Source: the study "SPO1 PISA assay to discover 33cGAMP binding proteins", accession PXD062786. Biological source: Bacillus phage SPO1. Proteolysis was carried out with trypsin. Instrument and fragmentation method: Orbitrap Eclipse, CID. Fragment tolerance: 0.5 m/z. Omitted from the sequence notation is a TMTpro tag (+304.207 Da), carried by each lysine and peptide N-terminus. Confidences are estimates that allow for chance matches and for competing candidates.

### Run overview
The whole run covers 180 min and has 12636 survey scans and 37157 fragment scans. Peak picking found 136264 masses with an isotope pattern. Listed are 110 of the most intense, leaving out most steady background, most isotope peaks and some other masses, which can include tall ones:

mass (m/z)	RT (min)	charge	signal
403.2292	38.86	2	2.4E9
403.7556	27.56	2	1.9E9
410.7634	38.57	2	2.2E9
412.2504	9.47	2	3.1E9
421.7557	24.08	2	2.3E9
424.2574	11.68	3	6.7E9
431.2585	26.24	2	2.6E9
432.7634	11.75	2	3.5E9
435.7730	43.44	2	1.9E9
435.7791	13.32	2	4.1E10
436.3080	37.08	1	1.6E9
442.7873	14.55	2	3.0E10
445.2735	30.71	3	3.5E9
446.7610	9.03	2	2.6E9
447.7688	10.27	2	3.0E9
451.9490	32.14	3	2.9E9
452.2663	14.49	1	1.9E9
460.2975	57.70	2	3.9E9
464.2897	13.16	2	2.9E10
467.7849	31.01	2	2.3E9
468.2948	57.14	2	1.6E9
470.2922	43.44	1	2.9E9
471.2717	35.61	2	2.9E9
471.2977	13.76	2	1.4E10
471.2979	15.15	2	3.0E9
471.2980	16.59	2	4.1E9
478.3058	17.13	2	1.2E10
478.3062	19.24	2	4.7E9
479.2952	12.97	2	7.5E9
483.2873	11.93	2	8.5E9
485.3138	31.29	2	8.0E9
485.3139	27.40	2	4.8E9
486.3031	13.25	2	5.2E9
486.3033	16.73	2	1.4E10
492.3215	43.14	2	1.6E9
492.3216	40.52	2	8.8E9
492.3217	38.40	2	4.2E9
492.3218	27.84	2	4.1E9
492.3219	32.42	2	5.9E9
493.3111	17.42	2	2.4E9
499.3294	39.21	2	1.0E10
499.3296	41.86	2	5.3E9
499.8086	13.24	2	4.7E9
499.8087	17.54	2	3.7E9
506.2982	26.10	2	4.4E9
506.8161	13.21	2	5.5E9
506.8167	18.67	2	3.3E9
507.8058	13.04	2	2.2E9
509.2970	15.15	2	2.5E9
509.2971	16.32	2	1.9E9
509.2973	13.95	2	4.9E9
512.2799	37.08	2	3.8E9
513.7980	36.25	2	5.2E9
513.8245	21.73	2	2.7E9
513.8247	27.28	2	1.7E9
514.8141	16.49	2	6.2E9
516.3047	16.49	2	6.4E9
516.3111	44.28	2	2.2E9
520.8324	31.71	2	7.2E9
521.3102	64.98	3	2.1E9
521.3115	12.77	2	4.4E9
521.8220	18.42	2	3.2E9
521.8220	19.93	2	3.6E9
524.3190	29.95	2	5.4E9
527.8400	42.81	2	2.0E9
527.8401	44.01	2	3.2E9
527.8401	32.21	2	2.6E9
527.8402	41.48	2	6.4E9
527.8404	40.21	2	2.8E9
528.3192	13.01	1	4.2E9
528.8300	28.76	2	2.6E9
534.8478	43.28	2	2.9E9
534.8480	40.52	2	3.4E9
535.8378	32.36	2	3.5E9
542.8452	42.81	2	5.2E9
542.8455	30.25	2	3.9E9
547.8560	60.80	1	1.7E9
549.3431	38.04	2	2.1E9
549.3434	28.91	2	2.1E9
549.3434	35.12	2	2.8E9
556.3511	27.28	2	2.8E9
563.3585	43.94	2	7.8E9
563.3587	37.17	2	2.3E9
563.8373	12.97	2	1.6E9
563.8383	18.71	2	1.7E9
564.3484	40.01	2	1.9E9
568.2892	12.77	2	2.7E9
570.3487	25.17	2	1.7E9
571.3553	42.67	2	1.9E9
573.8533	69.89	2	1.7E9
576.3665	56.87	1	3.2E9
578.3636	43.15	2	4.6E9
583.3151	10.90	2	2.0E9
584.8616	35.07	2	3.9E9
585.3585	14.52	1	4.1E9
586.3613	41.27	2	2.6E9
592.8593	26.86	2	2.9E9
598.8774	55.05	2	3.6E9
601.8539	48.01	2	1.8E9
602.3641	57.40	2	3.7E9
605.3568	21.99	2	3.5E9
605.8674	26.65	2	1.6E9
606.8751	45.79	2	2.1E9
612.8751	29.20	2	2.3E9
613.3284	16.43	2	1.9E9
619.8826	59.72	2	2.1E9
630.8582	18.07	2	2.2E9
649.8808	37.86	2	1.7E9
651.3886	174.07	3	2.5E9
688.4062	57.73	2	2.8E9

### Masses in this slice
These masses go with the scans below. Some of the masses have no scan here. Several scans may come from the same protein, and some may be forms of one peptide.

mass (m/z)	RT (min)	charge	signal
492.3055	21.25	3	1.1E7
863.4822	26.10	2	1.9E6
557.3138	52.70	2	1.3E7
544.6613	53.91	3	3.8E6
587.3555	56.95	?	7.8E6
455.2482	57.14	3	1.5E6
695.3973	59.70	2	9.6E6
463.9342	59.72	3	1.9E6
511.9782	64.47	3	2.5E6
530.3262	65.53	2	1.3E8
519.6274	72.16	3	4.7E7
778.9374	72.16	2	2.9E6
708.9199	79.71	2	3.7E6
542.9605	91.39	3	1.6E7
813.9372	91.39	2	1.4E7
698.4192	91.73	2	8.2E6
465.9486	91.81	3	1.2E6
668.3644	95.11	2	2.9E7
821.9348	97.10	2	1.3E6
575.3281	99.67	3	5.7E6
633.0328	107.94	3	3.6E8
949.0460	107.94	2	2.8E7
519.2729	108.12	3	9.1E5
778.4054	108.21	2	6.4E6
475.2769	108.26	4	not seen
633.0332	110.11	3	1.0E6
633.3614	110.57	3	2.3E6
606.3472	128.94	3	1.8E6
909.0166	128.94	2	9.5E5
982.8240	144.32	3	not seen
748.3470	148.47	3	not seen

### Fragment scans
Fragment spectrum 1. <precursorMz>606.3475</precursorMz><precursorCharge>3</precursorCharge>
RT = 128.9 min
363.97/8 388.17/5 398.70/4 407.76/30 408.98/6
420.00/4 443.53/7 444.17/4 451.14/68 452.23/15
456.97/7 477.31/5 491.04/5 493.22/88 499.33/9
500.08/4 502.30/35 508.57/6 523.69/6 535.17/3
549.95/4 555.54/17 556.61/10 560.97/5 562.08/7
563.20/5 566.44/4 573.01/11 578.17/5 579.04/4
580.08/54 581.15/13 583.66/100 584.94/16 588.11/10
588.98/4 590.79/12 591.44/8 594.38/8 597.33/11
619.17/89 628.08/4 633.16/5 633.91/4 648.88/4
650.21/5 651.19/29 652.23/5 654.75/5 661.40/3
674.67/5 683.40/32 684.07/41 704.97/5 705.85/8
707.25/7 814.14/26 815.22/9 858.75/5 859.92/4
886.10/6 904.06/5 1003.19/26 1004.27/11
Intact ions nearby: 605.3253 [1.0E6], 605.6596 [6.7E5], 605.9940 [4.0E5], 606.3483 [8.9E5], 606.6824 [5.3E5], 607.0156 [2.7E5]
Peptide: DIGNLSVYAEK
ID confidence: high, 99%
Other candidates: nothing close
Assignments: 583.66 = b(8)++; 619.17 = b(9)++; 493.22 = b(7)-H2O++; 451.14 = y(1); 580.08 = y(2); 684.07 = b(10)++; 502.30 = b(7)++; 407.76 = y(4)++; 651.19 = y(3); 814.14 = y(4); 1003.19 = b(7); 452.23 = y(1) isotope; 581.15 = y(2) isotope; 1004.27 = b(7) isotope; 815.22 = y(4) isotope; 633.16 = y(3)-H2O; 652.23 = y(3) isotope; 420.00 = b(1)

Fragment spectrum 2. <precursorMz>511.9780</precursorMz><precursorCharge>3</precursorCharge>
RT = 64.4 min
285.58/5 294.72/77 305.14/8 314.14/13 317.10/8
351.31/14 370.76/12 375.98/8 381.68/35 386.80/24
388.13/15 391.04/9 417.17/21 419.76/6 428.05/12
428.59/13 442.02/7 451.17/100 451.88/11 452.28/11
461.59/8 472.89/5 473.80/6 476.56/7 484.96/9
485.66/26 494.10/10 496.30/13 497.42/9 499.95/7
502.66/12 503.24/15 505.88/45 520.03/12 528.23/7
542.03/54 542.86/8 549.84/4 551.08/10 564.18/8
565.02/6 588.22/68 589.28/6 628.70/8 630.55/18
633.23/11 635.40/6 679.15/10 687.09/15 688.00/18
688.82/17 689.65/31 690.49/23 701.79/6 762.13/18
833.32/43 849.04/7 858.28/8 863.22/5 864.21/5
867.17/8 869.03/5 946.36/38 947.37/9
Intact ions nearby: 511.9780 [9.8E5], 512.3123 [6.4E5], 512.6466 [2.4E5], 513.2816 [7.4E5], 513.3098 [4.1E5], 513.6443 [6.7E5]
Peptide: SQIEAIHK
ID confidence: high, 99%
Other candidates: nothing close
Assignments: 451.17 = y(1); 294.72 = y(2)++; 588.22 = y(2); 542.03 = b(7)++; 505.88 = precursor-H2O+++; 833.32 = b(5); 946.36 = b(6); 381.68 = b(4)++ or y(7)+++; 386.80 = y(4)++; 417.17 = b(5)++; 351.31 = y(3)++; 520.03 = b(2); 633.23 = b(3); 947.37 = b(6) isotope; 589.28 = y(2) isotope; 473.80 = b(6)++

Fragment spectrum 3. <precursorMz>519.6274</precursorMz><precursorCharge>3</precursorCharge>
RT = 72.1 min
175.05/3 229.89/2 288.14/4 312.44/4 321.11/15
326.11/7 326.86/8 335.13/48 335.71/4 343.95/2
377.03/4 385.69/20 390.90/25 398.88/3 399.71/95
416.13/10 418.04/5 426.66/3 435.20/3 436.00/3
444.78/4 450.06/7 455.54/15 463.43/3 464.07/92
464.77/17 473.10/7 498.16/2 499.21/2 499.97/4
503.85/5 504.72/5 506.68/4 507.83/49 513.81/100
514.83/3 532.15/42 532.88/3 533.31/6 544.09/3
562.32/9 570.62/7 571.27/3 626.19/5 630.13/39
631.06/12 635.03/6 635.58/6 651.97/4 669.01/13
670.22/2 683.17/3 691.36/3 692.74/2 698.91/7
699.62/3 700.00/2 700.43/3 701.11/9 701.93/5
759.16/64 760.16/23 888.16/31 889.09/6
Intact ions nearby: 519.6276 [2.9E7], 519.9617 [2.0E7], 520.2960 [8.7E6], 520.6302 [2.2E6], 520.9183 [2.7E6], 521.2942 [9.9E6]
Peptide: LNHEELTQLR
ID confidence: high, 99%
Other candidates: nothing close
Assignments: 399.71 = b(4)++; 464.07 = b(5)++; 759.16 = y(6); 335.13 = b(3)++; 532.15 = b(2); 630.13 = y(5); 888.16 = y(7); 760.16 = y(6) isotope; 455.54 = b(5)-NH3++ or b(5)-H2O++; 669.01 = b(3); 631.06 = y(5) isotope; 416.13 = y(3); 562.32 = b(7)-H2O++; 889.09 = y(7) isotope; 418.04 = b(1); 571.27 = b(7)++

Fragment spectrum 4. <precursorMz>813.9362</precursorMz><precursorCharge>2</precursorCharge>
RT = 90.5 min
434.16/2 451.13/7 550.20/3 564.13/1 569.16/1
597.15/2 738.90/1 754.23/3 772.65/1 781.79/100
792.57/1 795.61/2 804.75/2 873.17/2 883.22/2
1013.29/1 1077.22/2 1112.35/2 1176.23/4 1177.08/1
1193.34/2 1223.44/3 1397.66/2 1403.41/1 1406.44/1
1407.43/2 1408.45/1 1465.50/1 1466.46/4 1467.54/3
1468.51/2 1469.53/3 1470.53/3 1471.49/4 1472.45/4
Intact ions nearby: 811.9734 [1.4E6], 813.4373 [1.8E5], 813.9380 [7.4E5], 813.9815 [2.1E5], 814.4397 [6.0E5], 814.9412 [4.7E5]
Peptide: EYM[Oxidation]EGFVK
ID confidence: fairly high, 90%
Other candidates: nothing close
Assignments: 451.13 = y(1); 754.23 = y(4); 550.20 = y(2); 804.75 = precursor-H2O++; 873.17 = b(4); 1077.22 = b(6); 1193.34 = y(7); 597.15 = b(2); 569.16 = a(2)

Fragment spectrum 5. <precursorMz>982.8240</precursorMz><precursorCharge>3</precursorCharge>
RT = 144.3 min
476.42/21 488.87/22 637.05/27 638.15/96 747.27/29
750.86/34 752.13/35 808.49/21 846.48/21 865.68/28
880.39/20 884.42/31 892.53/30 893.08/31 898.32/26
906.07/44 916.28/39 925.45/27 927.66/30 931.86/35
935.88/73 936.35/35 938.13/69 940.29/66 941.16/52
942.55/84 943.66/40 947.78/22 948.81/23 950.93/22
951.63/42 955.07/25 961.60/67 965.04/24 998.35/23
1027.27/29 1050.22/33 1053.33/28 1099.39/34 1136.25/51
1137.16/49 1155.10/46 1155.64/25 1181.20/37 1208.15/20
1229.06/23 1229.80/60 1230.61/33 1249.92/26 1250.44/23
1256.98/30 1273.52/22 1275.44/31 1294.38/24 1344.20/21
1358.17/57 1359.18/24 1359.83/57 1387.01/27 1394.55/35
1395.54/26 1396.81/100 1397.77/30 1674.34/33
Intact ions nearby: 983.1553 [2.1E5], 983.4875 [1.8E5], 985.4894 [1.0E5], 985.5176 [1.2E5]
Peptide: GIYPSSANYSTDLHSLGQYVQEGR
ID confidence: fairly high, 90%
Other candidates: nothing close
Assignments: 638.15 = b(3); 1229.80 = b(20)++; 1358.17 = b(22)++; 1136.25 = y(10); 1155.10 = y(21)++; 906.07 = b(14)++; 936.35 = y(8); 637.05 = y(11)++; 1387.01 = b(23)++; 488.87 = y(4); 1273.52 = y(11)

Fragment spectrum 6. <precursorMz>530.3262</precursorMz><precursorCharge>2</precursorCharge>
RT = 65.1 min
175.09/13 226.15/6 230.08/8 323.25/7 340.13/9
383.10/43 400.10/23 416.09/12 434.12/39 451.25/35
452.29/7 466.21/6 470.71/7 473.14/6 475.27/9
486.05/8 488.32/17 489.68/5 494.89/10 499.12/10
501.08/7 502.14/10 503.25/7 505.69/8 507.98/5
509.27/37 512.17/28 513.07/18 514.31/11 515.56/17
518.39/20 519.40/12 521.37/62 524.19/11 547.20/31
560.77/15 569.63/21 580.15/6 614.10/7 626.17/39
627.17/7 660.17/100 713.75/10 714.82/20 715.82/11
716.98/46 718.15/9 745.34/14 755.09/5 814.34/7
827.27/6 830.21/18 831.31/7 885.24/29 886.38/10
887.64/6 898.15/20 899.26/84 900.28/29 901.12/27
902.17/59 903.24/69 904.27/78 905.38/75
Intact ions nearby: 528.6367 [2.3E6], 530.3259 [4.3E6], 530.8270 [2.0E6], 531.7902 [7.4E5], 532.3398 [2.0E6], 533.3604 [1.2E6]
Peptide: EILPGAR
ID confidence: fairly high, 90%
Other candidates: nothing close
Assignments: 660.17 = b(3); 521.37 = precursor-H2O++; 434.12 = b(1); 626.17 = y(6); 547.20 = b(2); 885.24 = b(6); 400.10 = y(4); 175.09 = y(1); 886.38 = b(6) isotope; 627.17 = y(6) isotope; 814.34 = b(5)

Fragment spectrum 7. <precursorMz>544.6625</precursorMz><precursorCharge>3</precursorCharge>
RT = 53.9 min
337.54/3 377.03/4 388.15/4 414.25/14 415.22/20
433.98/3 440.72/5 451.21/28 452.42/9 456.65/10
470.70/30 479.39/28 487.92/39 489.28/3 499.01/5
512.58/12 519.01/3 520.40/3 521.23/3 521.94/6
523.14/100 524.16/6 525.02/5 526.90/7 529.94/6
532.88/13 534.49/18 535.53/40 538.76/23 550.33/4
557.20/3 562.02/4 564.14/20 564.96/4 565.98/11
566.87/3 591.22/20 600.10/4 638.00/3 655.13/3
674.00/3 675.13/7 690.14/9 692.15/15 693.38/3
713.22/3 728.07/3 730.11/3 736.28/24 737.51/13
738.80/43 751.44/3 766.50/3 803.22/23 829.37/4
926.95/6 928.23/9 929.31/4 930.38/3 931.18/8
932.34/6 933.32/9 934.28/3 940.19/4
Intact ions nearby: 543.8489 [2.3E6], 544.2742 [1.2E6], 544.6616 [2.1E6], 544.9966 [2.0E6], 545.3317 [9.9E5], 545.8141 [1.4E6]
Peptide: QEQIHQLK
ID confidence: high, 99%
Other candidates: nothing close
Assignments: 535.53 = y(6)++; 470.70 = b(5)++; 451.21 = y(1); 538.76 = precursor-H2O+++; 803.22 = b(4); 564.14 = y(2); 591.22 = b(7)++ or y(7)-H2O++; 415.22 = y(4)++; 534.49 = b(6)++; 692.15 = y(3); 690.14 = b(3); 562.02 = b(2); 940.19 = b(5); 829.37 = y(4); 564.96 = y(2) isotope

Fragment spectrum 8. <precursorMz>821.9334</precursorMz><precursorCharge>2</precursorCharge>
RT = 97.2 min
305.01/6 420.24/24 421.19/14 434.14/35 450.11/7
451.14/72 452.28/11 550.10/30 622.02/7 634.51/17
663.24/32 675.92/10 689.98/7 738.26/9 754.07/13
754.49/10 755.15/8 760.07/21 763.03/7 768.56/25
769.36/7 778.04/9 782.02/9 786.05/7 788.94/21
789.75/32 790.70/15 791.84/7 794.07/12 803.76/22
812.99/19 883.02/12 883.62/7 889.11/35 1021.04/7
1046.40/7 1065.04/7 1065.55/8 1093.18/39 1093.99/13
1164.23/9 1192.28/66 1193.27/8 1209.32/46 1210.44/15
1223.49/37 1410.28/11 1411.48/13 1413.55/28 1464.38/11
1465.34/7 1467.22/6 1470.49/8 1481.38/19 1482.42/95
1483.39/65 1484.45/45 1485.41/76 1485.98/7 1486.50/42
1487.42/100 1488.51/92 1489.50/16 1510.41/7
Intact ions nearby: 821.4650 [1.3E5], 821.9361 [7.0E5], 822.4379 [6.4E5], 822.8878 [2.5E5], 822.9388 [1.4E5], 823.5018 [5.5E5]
Relative to scan 4, the neutral mass is about 15.99 Da heavier. Recurring here: scan 4's y(1) and y(2). Moved by the same mass: scan 4's b(4) to 889.11, b(6) to 1093.18, y(7) to 1209.32.
Peptide: EYM[Dioxidation]EGFVK
ID confidence: fairly high, 90%
Other candidates: nothing close
Assignments: 451.14 = y(1); 1192.28 = b(7); 1209.32 = y(7); 1093.18 = b(6); 889.11 = b(4); 434.14 = b(1); 550.10 = y(2); 760.07 = b(3); 812.99 = precursor-H2O++; 1210.44 = y(7) isotope; 1093.99 = b(6) isotope; 452.28 = y(1) isotope; 1193.27 = b(7) isotope; 1046.40 = y(6)

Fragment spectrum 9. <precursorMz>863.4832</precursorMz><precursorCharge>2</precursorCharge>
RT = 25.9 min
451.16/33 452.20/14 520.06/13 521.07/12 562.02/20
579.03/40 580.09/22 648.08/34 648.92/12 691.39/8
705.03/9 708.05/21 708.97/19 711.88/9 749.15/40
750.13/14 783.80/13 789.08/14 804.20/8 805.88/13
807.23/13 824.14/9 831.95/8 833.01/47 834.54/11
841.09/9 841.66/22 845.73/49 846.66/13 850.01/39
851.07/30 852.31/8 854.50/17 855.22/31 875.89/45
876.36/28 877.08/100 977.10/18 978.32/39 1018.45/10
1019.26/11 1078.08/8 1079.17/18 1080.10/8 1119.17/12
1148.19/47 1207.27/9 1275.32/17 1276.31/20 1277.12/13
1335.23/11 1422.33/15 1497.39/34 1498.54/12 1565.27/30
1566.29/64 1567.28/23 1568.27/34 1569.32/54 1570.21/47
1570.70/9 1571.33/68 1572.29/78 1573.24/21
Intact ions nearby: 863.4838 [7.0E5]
Peptide: SQQTTPAEQK
ID confidence: high, 99%
Other candidates: nothing close
Assignments: 749.15 = b(4); 579.03 = y(2); 850.01 = b(5); 648.08 = b(3); 451.16 = y(1); 855.22 = precursor-NH3++; 876.36 = y(5); 708.05 = y(3); 562.02 = y(2)-NH3; 977.10 = y(6); 1275.32 = b(9); 854.50 = precursor-H2O++; 750.13 = b(4) isotope; 520.06 = b(2); 648.92 = b(3) isotope; 1018.45 = b(7); 831.95 = b(5)-H2O

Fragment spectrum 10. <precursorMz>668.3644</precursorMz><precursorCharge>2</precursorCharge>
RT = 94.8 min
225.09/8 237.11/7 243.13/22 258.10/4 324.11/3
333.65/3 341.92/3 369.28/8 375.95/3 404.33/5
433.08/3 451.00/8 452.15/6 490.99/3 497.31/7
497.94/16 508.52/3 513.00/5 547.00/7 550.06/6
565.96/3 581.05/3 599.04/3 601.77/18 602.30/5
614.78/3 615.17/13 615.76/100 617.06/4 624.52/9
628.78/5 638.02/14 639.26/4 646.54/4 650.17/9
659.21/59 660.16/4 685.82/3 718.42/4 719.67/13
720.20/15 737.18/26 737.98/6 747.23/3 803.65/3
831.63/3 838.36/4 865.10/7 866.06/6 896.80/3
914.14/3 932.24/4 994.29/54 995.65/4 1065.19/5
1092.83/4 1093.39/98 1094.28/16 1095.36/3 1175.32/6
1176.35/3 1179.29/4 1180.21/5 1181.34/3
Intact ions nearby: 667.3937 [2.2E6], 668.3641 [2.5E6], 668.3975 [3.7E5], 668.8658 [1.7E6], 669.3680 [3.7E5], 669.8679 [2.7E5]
Peptide: VSFVQEVHS
ID confidence: high, 99%
Other candidates: nothing close
Assignments: 615.76 = b(8)++; 1093.39 = b(7); 659.21 = precursor-H2O++; 994.29 = b(6); 737.18 = b(4); 243.13 = y(2); 1094.28 = b(7) isotope; 638.02 = b(3); 932.24 = y(8); 375.95 = a(1); 599.04 = y(5); 914.14 = y(8)-H2O; 341.92 = y(3); 581.05 = y(5)-H2O; 490.99 = b(2)

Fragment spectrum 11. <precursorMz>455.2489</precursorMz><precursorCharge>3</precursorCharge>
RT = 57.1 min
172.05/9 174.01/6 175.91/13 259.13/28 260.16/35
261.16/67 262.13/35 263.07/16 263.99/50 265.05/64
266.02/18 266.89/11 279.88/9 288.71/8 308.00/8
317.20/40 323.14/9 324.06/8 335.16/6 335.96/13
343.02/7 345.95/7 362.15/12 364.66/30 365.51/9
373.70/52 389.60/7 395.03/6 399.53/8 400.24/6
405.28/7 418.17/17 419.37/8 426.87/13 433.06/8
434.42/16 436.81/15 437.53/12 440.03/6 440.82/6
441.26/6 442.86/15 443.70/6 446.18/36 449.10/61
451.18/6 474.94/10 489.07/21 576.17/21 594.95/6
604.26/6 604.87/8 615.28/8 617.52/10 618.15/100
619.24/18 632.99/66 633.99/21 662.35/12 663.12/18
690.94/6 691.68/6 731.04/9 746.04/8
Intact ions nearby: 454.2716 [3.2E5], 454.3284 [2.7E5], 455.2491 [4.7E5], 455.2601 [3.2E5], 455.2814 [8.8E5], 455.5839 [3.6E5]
Peptide: IAELGTM[Dioxidation]HR
ID confidence: fairly high, 90%
Other candidates: nothing close
Assignments: 618.15 = b(3); 632.99 = y(5); 449.10 = precursor-H2O+++; 373.70 = y(6)++; 317.20 = y(5)++; 576.17 = y(4); 633.99 = y(5) isotope; 489.07 = b(2); 619.24 = b(3) isotope; 418.17 = b(1); 474.94 = y(3); 746.04 = y(6); 288.71 = y(4)++

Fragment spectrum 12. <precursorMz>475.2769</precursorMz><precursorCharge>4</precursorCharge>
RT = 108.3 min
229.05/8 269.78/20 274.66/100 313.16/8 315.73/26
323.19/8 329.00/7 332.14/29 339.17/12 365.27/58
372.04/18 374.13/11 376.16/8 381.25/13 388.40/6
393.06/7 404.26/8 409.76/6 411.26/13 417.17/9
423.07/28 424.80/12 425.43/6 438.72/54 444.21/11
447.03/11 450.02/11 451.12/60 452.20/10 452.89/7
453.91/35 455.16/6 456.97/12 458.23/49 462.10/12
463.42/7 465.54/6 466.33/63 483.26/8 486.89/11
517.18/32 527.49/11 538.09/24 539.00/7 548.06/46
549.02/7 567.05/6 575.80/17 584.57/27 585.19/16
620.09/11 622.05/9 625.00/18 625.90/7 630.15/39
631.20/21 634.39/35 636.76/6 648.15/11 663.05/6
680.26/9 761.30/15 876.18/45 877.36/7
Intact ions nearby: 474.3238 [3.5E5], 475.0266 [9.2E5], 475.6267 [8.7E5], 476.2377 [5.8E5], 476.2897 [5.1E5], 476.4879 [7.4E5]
Peptide: VIIVDAQNDSSK via the M+1 peak
ID confidence: high, 99%
Other candidates: nothing close
Assignments: 451.12 = y(1); 458.23 = b(6)++; 630.15 = b(3); 634.39 = y(9)++; 517.18 = b(2); 584.57 = y(8)++; 538.09 = y(2); 631.20 = b(3) isotope; 452.20 = y(1) isotope; 680.26 = b(10)++; 313.16 = y(3)++; 376.16 = a(1); 539.00 = y(2) isotope; 636.76 = b(9)++

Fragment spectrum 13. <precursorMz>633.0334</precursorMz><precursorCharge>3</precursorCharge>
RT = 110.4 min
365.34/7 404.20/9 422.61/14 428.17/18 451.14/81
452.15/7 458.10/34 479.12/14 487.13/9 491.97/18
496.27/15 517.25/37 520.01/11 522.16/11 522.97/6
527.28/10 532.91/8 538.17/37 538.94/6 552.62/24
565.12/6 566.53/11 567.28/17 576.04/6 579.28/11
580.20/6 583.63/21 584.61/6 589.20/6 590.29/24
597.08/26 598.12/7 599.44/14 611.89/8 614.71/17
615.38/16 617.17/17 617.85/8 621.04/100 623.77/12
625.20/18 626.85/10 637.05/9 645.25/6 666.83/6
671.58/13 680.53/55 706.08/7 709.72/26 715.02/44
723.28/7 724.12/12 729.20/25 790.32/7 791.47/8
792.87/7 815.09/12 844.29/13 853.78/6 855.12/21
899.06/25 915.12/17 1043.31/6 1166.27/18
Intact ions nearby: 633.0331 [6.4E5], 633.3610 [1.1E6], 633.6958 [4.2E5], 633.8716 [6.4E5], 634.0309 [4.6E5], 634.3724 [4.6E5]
Peptide: VIIVDAQNDSSK
ID confidence: high, 99%
Other candidates: nothing close
Assignments: 451.14 = y(1); 680.53 = b(10)++; 715.02 = b(11)-H2O++; 538.17 = y(2); 517.25 = b(2); 458.10 = b(6)++; 625.20 = y(3); 844.29 = b(5); 522.16 = b(7)++; 579.28 = b(8)++; 527.28 = y(7)++; 626.85 = precursor-H2O+++; 637.05 = b(9)++; 404.20 = b(1); 723.28 = y(4)-NH3; 452.15 = y(1) isotope

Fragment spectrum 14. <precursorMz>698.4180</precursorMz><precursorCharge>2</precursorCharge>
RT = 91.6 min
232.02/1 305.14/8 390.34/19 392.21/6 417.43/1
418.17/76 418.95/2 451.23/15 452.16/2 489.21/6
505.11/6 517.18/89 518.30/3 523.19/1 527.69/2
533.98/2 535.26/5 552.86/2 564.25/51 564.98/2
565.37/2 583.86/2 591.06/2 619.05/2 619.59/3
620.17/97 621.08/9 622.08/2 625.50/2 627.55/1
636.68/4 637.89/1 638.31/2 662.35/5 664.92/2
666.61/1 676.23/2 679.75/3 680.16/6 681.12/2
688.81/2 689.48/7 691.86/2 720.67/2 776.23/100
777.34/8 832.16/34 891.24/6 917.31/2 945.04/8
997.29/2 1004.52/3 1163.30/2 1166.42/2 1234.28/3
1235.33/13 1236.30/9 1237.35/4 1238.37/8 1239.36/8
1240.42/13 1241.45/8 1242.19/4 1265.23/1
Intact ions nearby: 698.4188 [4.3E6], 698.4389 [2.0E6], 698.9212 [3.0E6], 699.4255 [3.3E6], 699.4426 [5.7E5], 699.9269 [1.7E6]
Peptide: SIDPDLK
ID confidence: high, 99%
Other candidates: nothing close
Assignments: 776.23 = y(4); 620.17 = b(3); 564.25 = y(2); 832.16 = b(5); 451.23 = y(1); 621.08 = b(3) isotope; 777.34 = y(4) isotope; 505.11 = b(2); 891.24 = y(5); 392.21 = b(1); 662.35 = y(3)-NH3; 1004.52 = y(6); 452.16 = y(1) isotope

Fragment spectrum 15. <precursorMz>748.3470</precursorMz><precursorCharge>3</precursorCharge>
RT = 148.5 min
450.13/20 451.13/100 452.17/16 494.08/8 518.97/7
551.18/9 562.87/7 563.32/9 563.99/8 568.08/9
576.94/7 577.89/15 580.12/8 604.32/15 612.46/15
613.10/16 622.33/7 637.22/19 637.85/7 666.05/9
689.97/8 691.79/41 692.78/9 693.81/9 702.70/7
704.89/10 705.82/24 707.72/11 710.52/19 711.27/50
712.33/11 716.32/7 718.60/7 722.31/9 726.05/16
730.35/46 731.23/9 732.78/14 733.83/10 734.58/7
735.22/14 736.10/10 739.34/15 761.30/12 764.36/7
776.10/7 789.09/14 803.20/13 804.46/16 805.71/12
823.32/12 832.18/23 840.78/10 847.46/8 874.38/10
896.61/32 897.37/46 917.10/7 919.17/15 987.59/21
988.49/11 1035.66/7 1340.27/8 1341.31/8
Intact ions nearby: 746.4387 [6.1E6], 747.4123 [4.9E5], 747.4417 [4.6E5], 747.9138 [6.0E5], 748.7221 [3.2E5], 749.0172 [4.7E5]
Peptide: no confident match

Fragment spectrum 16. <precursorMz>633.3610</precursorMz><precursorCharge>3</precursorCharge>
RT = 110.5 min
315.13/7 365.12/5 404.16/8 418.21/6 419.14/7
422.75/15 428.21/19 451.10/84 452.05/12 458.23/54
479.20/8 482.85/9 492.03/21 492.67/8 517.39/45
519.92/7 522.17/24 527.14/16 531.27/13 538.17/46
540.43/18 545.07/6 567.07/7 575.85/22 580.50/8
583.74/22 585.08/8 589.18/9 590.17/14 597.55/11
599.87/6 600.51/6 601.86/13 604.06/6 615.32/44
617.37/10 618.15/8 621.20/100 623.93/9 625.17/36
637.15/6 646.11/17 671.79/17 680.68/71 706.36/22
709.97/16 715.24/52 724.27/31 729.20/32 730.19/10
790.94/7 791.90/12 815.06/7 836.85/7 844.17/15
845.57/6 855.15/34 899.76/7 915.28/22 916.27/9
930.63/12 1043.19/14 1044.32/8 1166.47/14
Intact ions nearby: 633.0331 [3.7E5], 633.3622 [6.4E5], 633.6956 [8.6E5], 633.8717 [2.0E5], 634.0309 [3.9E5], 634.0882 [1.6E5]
Against scan 13, the neutral mass is about 0.98 Da heavier. The peaks in common include that scan's b(5), b(6)++, b(7)++, b(9)++, b(10)++, y(1), y(2) and y(3).
Peptide: VIIVDAQN[Deamidated]DSSK
ID confidence: fairly high, 90%
Other candidates: nothing close
Assignments: 451.10 = y(1); 680.68 = b(10)++; 458.23 = b(6)++; 715.24 = b(11)-H2O++; 538.17 = y(2); 625.17 = y(3); 855.15 = y(5); 729.20 = b(4); 724.27 = b(11)++; 522.17 = b(7)++; 915.28 = b(6); 492.03 = y(6)++; 428.21 = y(5)++; 671.79 = b(10)-H2O++; 844.17 = b(5); 452.05 = y(1) isotope; 730.19 = b(4) isotope; 916.27 = b(6) isotope; 404.16 = b(1); 585.08 = y(8)++; 637.15 = b(9)++

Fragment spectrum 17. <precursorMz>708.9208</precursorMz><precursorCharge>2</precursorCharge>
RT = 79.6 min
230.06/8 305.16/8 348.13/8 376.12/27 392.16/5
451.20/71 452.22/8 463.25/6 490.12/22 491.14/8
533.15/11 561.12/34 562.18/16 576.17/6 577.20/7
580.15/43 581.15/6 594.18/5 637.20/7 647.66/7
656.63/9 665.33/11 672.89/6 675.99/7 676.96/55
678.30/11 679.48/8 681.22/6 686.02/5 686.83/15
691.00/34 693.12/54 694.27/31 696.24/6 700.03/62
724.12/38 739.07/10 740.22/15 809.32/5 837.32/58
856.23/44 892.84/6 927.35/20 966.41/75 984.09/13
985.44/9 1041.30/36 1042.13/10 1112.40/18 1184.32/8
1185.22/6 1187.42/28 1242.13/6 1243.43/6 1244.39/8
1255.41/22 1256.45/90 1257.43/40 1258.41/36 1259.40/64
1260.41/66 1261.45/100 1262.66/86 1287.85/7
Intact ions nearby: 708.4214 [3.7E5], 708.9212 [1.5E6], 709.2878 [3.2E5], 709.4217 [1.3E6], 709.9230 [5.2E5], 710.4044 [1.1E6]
Peptide: ANAYLEK
ID confidence: high, 99%
Other candidates: nothing close
Assignments: 966.41 = b(6); 451.20 = y(1); 700.03 = precursor-H2O++; 837.32 = b(5); 693.12 = y(3); 856.23 = y(4); 580.15 = y(2); 724.12 = b(4); 1041.30 = y(6); 561.12 = b(3); 694.27 = y(3) isotope; 376.12 = b(1); 490.12 = b(2); 927.35 = y(5); 562.18 = b(3) isotope; 533.15 = a(3); 1042.13 = y(6) isotope; 452.22 = y(1) isotope; 348.13 = a(1); 491.14 = b(2) isotope; 696.24 = a(4); 581.15 = y(2) isotope; 809.32 = a(5)

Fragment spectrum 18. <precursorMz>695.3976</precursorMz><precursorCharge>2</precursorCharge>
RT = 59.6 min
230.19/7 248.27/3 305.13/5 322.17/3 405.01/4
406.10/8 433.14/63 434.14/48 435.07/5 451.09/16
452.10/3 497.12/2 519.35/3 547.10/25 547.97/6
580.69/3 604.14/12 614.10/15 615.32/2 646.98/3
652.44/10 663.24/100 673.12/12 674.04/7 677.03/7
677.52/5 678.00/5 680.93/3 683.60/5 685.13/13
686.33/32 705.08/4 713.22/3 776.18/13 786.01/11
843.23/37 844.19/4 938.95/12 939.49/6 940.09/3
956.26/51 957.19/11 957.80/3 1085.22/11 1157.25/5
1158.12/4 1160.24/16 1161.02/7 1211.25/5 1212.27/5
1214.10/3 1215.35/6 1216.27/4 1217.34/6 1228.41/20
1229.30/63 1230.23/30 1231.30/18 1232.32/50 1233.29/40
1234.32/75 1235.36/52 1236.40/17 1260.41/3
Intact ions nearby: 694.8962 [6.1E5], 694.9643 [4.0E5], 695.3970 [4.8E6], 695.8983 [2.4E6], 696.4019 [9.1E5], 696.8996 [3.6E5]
Peptide: ELGTAM[Dioxidation]K
ID confidence: fairly high, 90%
Other candidates: nothing close
Assignments: 433.14 = y(1)-H2O; 956.26 = y(6); 843.23 = y(5); 686.33 = precursor-H2O++; 547.10 = b(2); 451.09 = y(1); 614.10 = y(2); 685.13 = y(3); 776.18 = b(5); 604.14 = b(3); 957.19 = y(6) isotope; 406.10 = a(1); 547.97 = b(2) isotope; 844.19 = y(5) isotope; 705.08 = b(4); 452.10 = y(1) isotope

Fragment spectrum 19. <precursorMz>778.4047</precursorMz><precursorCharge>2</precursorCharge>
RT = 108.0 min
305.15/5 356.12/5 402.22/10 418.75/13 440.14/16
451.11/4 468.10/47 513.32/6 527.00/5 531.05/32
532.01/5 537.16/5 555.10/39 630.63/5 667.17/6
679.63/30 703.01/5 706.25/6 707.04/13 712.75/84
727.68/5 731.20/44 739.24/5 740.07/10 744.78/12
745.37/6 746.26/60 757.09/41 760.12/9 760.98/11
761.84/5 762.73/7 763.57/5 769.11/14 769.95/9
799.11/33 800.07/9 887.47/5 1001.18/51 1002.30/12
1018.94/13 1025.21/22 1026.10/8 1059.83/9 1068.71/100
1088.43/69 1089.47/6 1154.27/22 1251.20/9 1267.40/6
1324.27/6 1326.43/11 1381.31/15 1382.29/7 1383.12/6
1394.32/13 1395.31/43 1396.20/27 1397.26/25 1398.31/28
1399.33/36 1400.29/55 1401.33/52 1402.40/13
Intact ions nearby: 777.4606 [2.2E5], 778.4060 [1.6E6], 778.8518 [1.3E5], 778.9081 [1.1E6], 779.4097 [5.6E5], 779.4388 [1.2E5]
Peptide: YSPFPEELNR
ID confidence: high, 99%
Other candidates: nothing close
Assignments: 1088.43 = y(9); 1001.18 = y(8); 468.10 = b(1); 757.09 = y(6); 555.10 = b(2); 799.11 = b(4); 531.05 = y(4); 1154.27 = b(7); 1025.21 = b(6); 440.14 = a(1); 1381.31 = b(9); 769.11 = precursor-H2O++; 1002.30 = y(8) isotope; 402.22 = y(3); 740.07 = y(6)-NH3; 800.07 = b(4) isotope; 1026.10 = b(6) isotope; 1382.29 = b(9) isotope; 1267.40 = b(8); 1089.47 = y(9) isotope; 527.00 = a(2); 537.16 = b(2)-H2O; 739.24 = y(6)-H2O; 532.01 = y(4) isotope

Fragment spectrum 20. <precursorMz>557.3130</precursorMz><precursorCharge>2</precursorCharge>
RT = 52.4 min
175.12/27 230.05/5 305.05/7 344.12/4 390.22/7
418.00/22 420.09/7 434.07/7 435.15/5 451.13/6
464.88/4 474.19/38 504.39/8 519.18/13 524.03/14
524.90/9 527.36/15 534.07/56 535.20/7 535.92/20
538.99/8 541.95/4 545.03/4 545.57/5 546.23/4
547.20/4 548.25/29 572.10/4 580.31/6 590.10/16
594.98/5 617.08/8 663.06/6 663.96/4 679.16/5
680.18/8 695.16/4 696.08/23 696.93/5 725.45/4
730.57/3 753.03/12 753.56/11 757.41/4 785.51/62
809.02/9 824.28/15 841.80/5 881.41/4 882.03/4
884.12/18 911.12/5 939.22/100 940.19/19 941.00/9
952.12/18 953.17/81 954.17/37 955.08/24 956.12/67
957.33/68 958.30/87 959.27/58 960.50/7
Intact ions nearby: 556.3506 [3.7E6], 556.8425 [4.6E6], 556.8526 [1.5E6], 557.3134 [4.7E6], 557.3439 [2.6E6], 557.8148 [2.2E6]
Peptide: ITAYADR
ID confidence: high, 98%
Other candidates: nothing close
Assignments: 939.22 = b(6); 548.25 = precursor-H2O++; 175.12 = y(1); 696.08 = y(6); 418.00 = b(1); 940.19 = b(6) isotope; 590.10 = b(3); 824.28 = b(5); 524.03 = y(4); 519.18 = b(2); 753.03 = b(4); 390.22 = a(1); 696.93 = y(6) isotope; 594.98 = y(5); 679.16 = y(6)-NH3; 572.10 = b(3)-H2O

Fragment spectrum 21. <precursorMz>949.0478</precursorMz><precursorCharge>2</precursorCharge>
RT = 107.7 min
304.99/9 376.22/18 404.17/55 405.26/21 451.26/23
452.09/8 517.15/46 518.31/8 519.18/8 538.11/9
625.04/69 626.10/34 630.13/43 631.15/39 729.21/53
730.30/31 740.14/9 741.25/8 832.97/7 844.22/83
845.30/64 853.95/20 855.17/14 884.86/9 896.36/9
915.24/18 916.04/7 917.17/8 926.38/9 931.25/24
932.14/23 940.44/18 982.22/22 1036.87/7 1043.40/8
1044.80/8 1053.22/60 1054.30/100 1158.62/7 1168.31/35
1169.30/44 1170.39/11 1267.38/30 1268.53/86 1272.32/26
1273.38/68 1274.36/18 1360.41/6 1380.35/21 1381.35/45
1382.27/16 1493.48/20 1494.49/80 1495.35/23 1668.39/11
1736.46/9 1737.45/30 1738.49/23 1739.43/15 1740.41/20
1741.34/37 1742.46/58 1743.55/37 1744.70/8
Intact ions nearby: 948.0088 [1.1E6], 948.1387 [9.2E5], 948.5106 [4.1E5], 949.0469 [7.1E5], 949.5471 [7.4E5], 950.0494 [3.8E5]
The same neutral mass as scan 13, in a different charge state, but 3 min earlier. Shared peaks include that scan's b(1), b(2), b(5), y(2) and y(3).
Peptide: VIIVDAQNDSSK
ID confidence: high, 99%
Other candidates: nothing close
Assignments: 844.22 = b(5); 625.04 = y(3); 1053.22 = y(7); 404.17 = b(1); 729.21 = b(4); 517.15 = b(2); 630.13 = b(3); 1168.31 = y(8); 626.10 = y(3) isotope; 730.30 = b(4) isotope; 1267.38 = y(9); 1272.32 = b(9); 982.22 = y(6); 405.26 = b(1) isotope; 1380.35 = y(10); 1493.48 = y(11); 915.24 = b(6); 740.14 = y(4); 538.11 = y(2); 1043.40 = b(7); 518.31 = b(2) isotope; 916.04 = b(6) isotope

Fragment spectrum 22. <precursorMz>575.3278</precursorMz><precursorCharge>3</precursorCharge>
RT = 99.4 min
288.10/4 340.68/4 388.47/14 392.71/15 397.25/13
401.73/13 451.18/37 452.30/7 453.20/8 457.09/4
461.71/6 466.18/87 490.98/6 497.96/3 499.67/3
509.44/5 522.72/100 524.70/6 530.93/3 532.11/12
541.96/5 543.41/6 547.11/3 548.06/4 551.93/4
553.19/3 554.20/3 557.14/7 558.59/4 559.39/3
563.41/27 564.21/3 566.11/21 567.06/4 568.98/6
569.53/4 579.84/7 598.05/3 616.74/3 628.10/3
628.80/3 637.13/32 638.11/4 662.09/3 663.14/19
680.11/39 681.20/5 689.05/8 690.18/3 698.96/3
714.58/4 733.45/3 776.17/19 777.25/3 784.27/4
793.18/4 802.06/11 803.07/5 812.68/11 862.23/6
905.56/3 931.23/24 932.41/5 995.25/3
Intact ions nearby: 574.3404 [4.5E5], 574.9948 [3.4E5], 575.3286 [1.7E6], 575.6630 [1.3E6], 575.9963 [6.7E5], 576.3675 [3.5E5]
Peptide: GEPTLELNDK
ID confidence: high, 99%
Other candidates: nothing close
Assignments: 522.72 = b(7)++; 466.18 = b(6)++; 680.11 = y(3); 451.18 = y(1); 637.13 = b(9)++; 931.23 = b(6); 566.11 = y(2); 663.14 = y(3)-NH3; 776.17 = y(4)-NH3; 392.71 = b(5)-H2O++; 397.25 = y(4)++; 401.73 = b(5)++; 802.06 = b(5); 689.05 = b(4); 452.30 = y(1) isotope; 490.98 = b(2); 461.71 = y(5)++; 803.07 = b(5) isotope; 681.20 = y(3) isotope; 932.41 = b(6) isotope; 567.06 = y(2) isotope; 548.06 = y(2)-H2O; 793.18 = y(4); 662.09 = y(3)-H2O; 777.25 = y(4)-NH3 isotope; 690.18 = b(4) isotope

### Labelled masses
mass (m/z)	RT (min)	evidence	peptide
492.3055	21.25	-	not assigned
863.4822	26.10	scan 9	SQQTTPAEQK
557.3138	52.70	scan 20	ITAYADR
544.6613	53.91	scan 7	QEQIHQLK
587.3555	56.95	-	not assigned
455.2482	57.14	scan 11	IAELGTM[Dioxidation]HR
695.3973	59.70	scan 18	ELGTAM[Dioxidation]K
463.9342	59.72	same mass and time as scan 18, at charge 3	ELGTAM[Dioxidation]K
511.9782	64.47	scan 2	SQIEAIHK
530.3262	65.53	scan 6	EILPGAR
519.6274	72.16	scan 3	LNHEELTQLR
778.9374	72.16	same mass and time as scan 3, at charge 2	LNHEELTQLR
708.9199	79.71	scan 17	ANAYLEK
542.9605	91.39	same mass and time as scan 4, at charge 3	EYM[Oxidation]EGFVK
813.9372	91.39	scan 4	EYM[Oxidation]EGFVK
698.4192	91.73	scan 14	SIDPDLK
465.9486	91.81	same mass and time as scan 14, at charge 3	SIDPDLK
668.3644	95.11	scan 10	VSFVQEVHS
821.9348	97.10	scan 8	EYM[Dioxidation]EGFVK
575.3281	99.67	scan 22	GEPTLELNDK
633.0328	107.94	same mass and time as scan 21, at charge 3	VIIVDAQNDSSK
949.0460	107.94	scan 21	VIIVDAQNDSSK
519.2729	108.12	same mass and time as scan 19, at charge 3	YSPFPEELNR
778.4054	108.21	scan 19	YSPFPEELNR
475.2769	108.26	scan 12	VIIVDAQNDSSK via the M+1 peak
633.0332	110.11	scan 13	VIIVDAQNDSSK
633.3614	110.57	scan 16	VIIVDAQN[Deamidated]DSSK
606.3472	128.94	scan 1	DIGNLSVYAEK
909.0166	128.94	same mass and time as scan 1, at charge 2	DIGNLSVYAEK
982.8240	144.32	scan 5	GIYPSSANYSTDLHSLGQYVQEGR
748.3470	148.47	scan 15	not assigned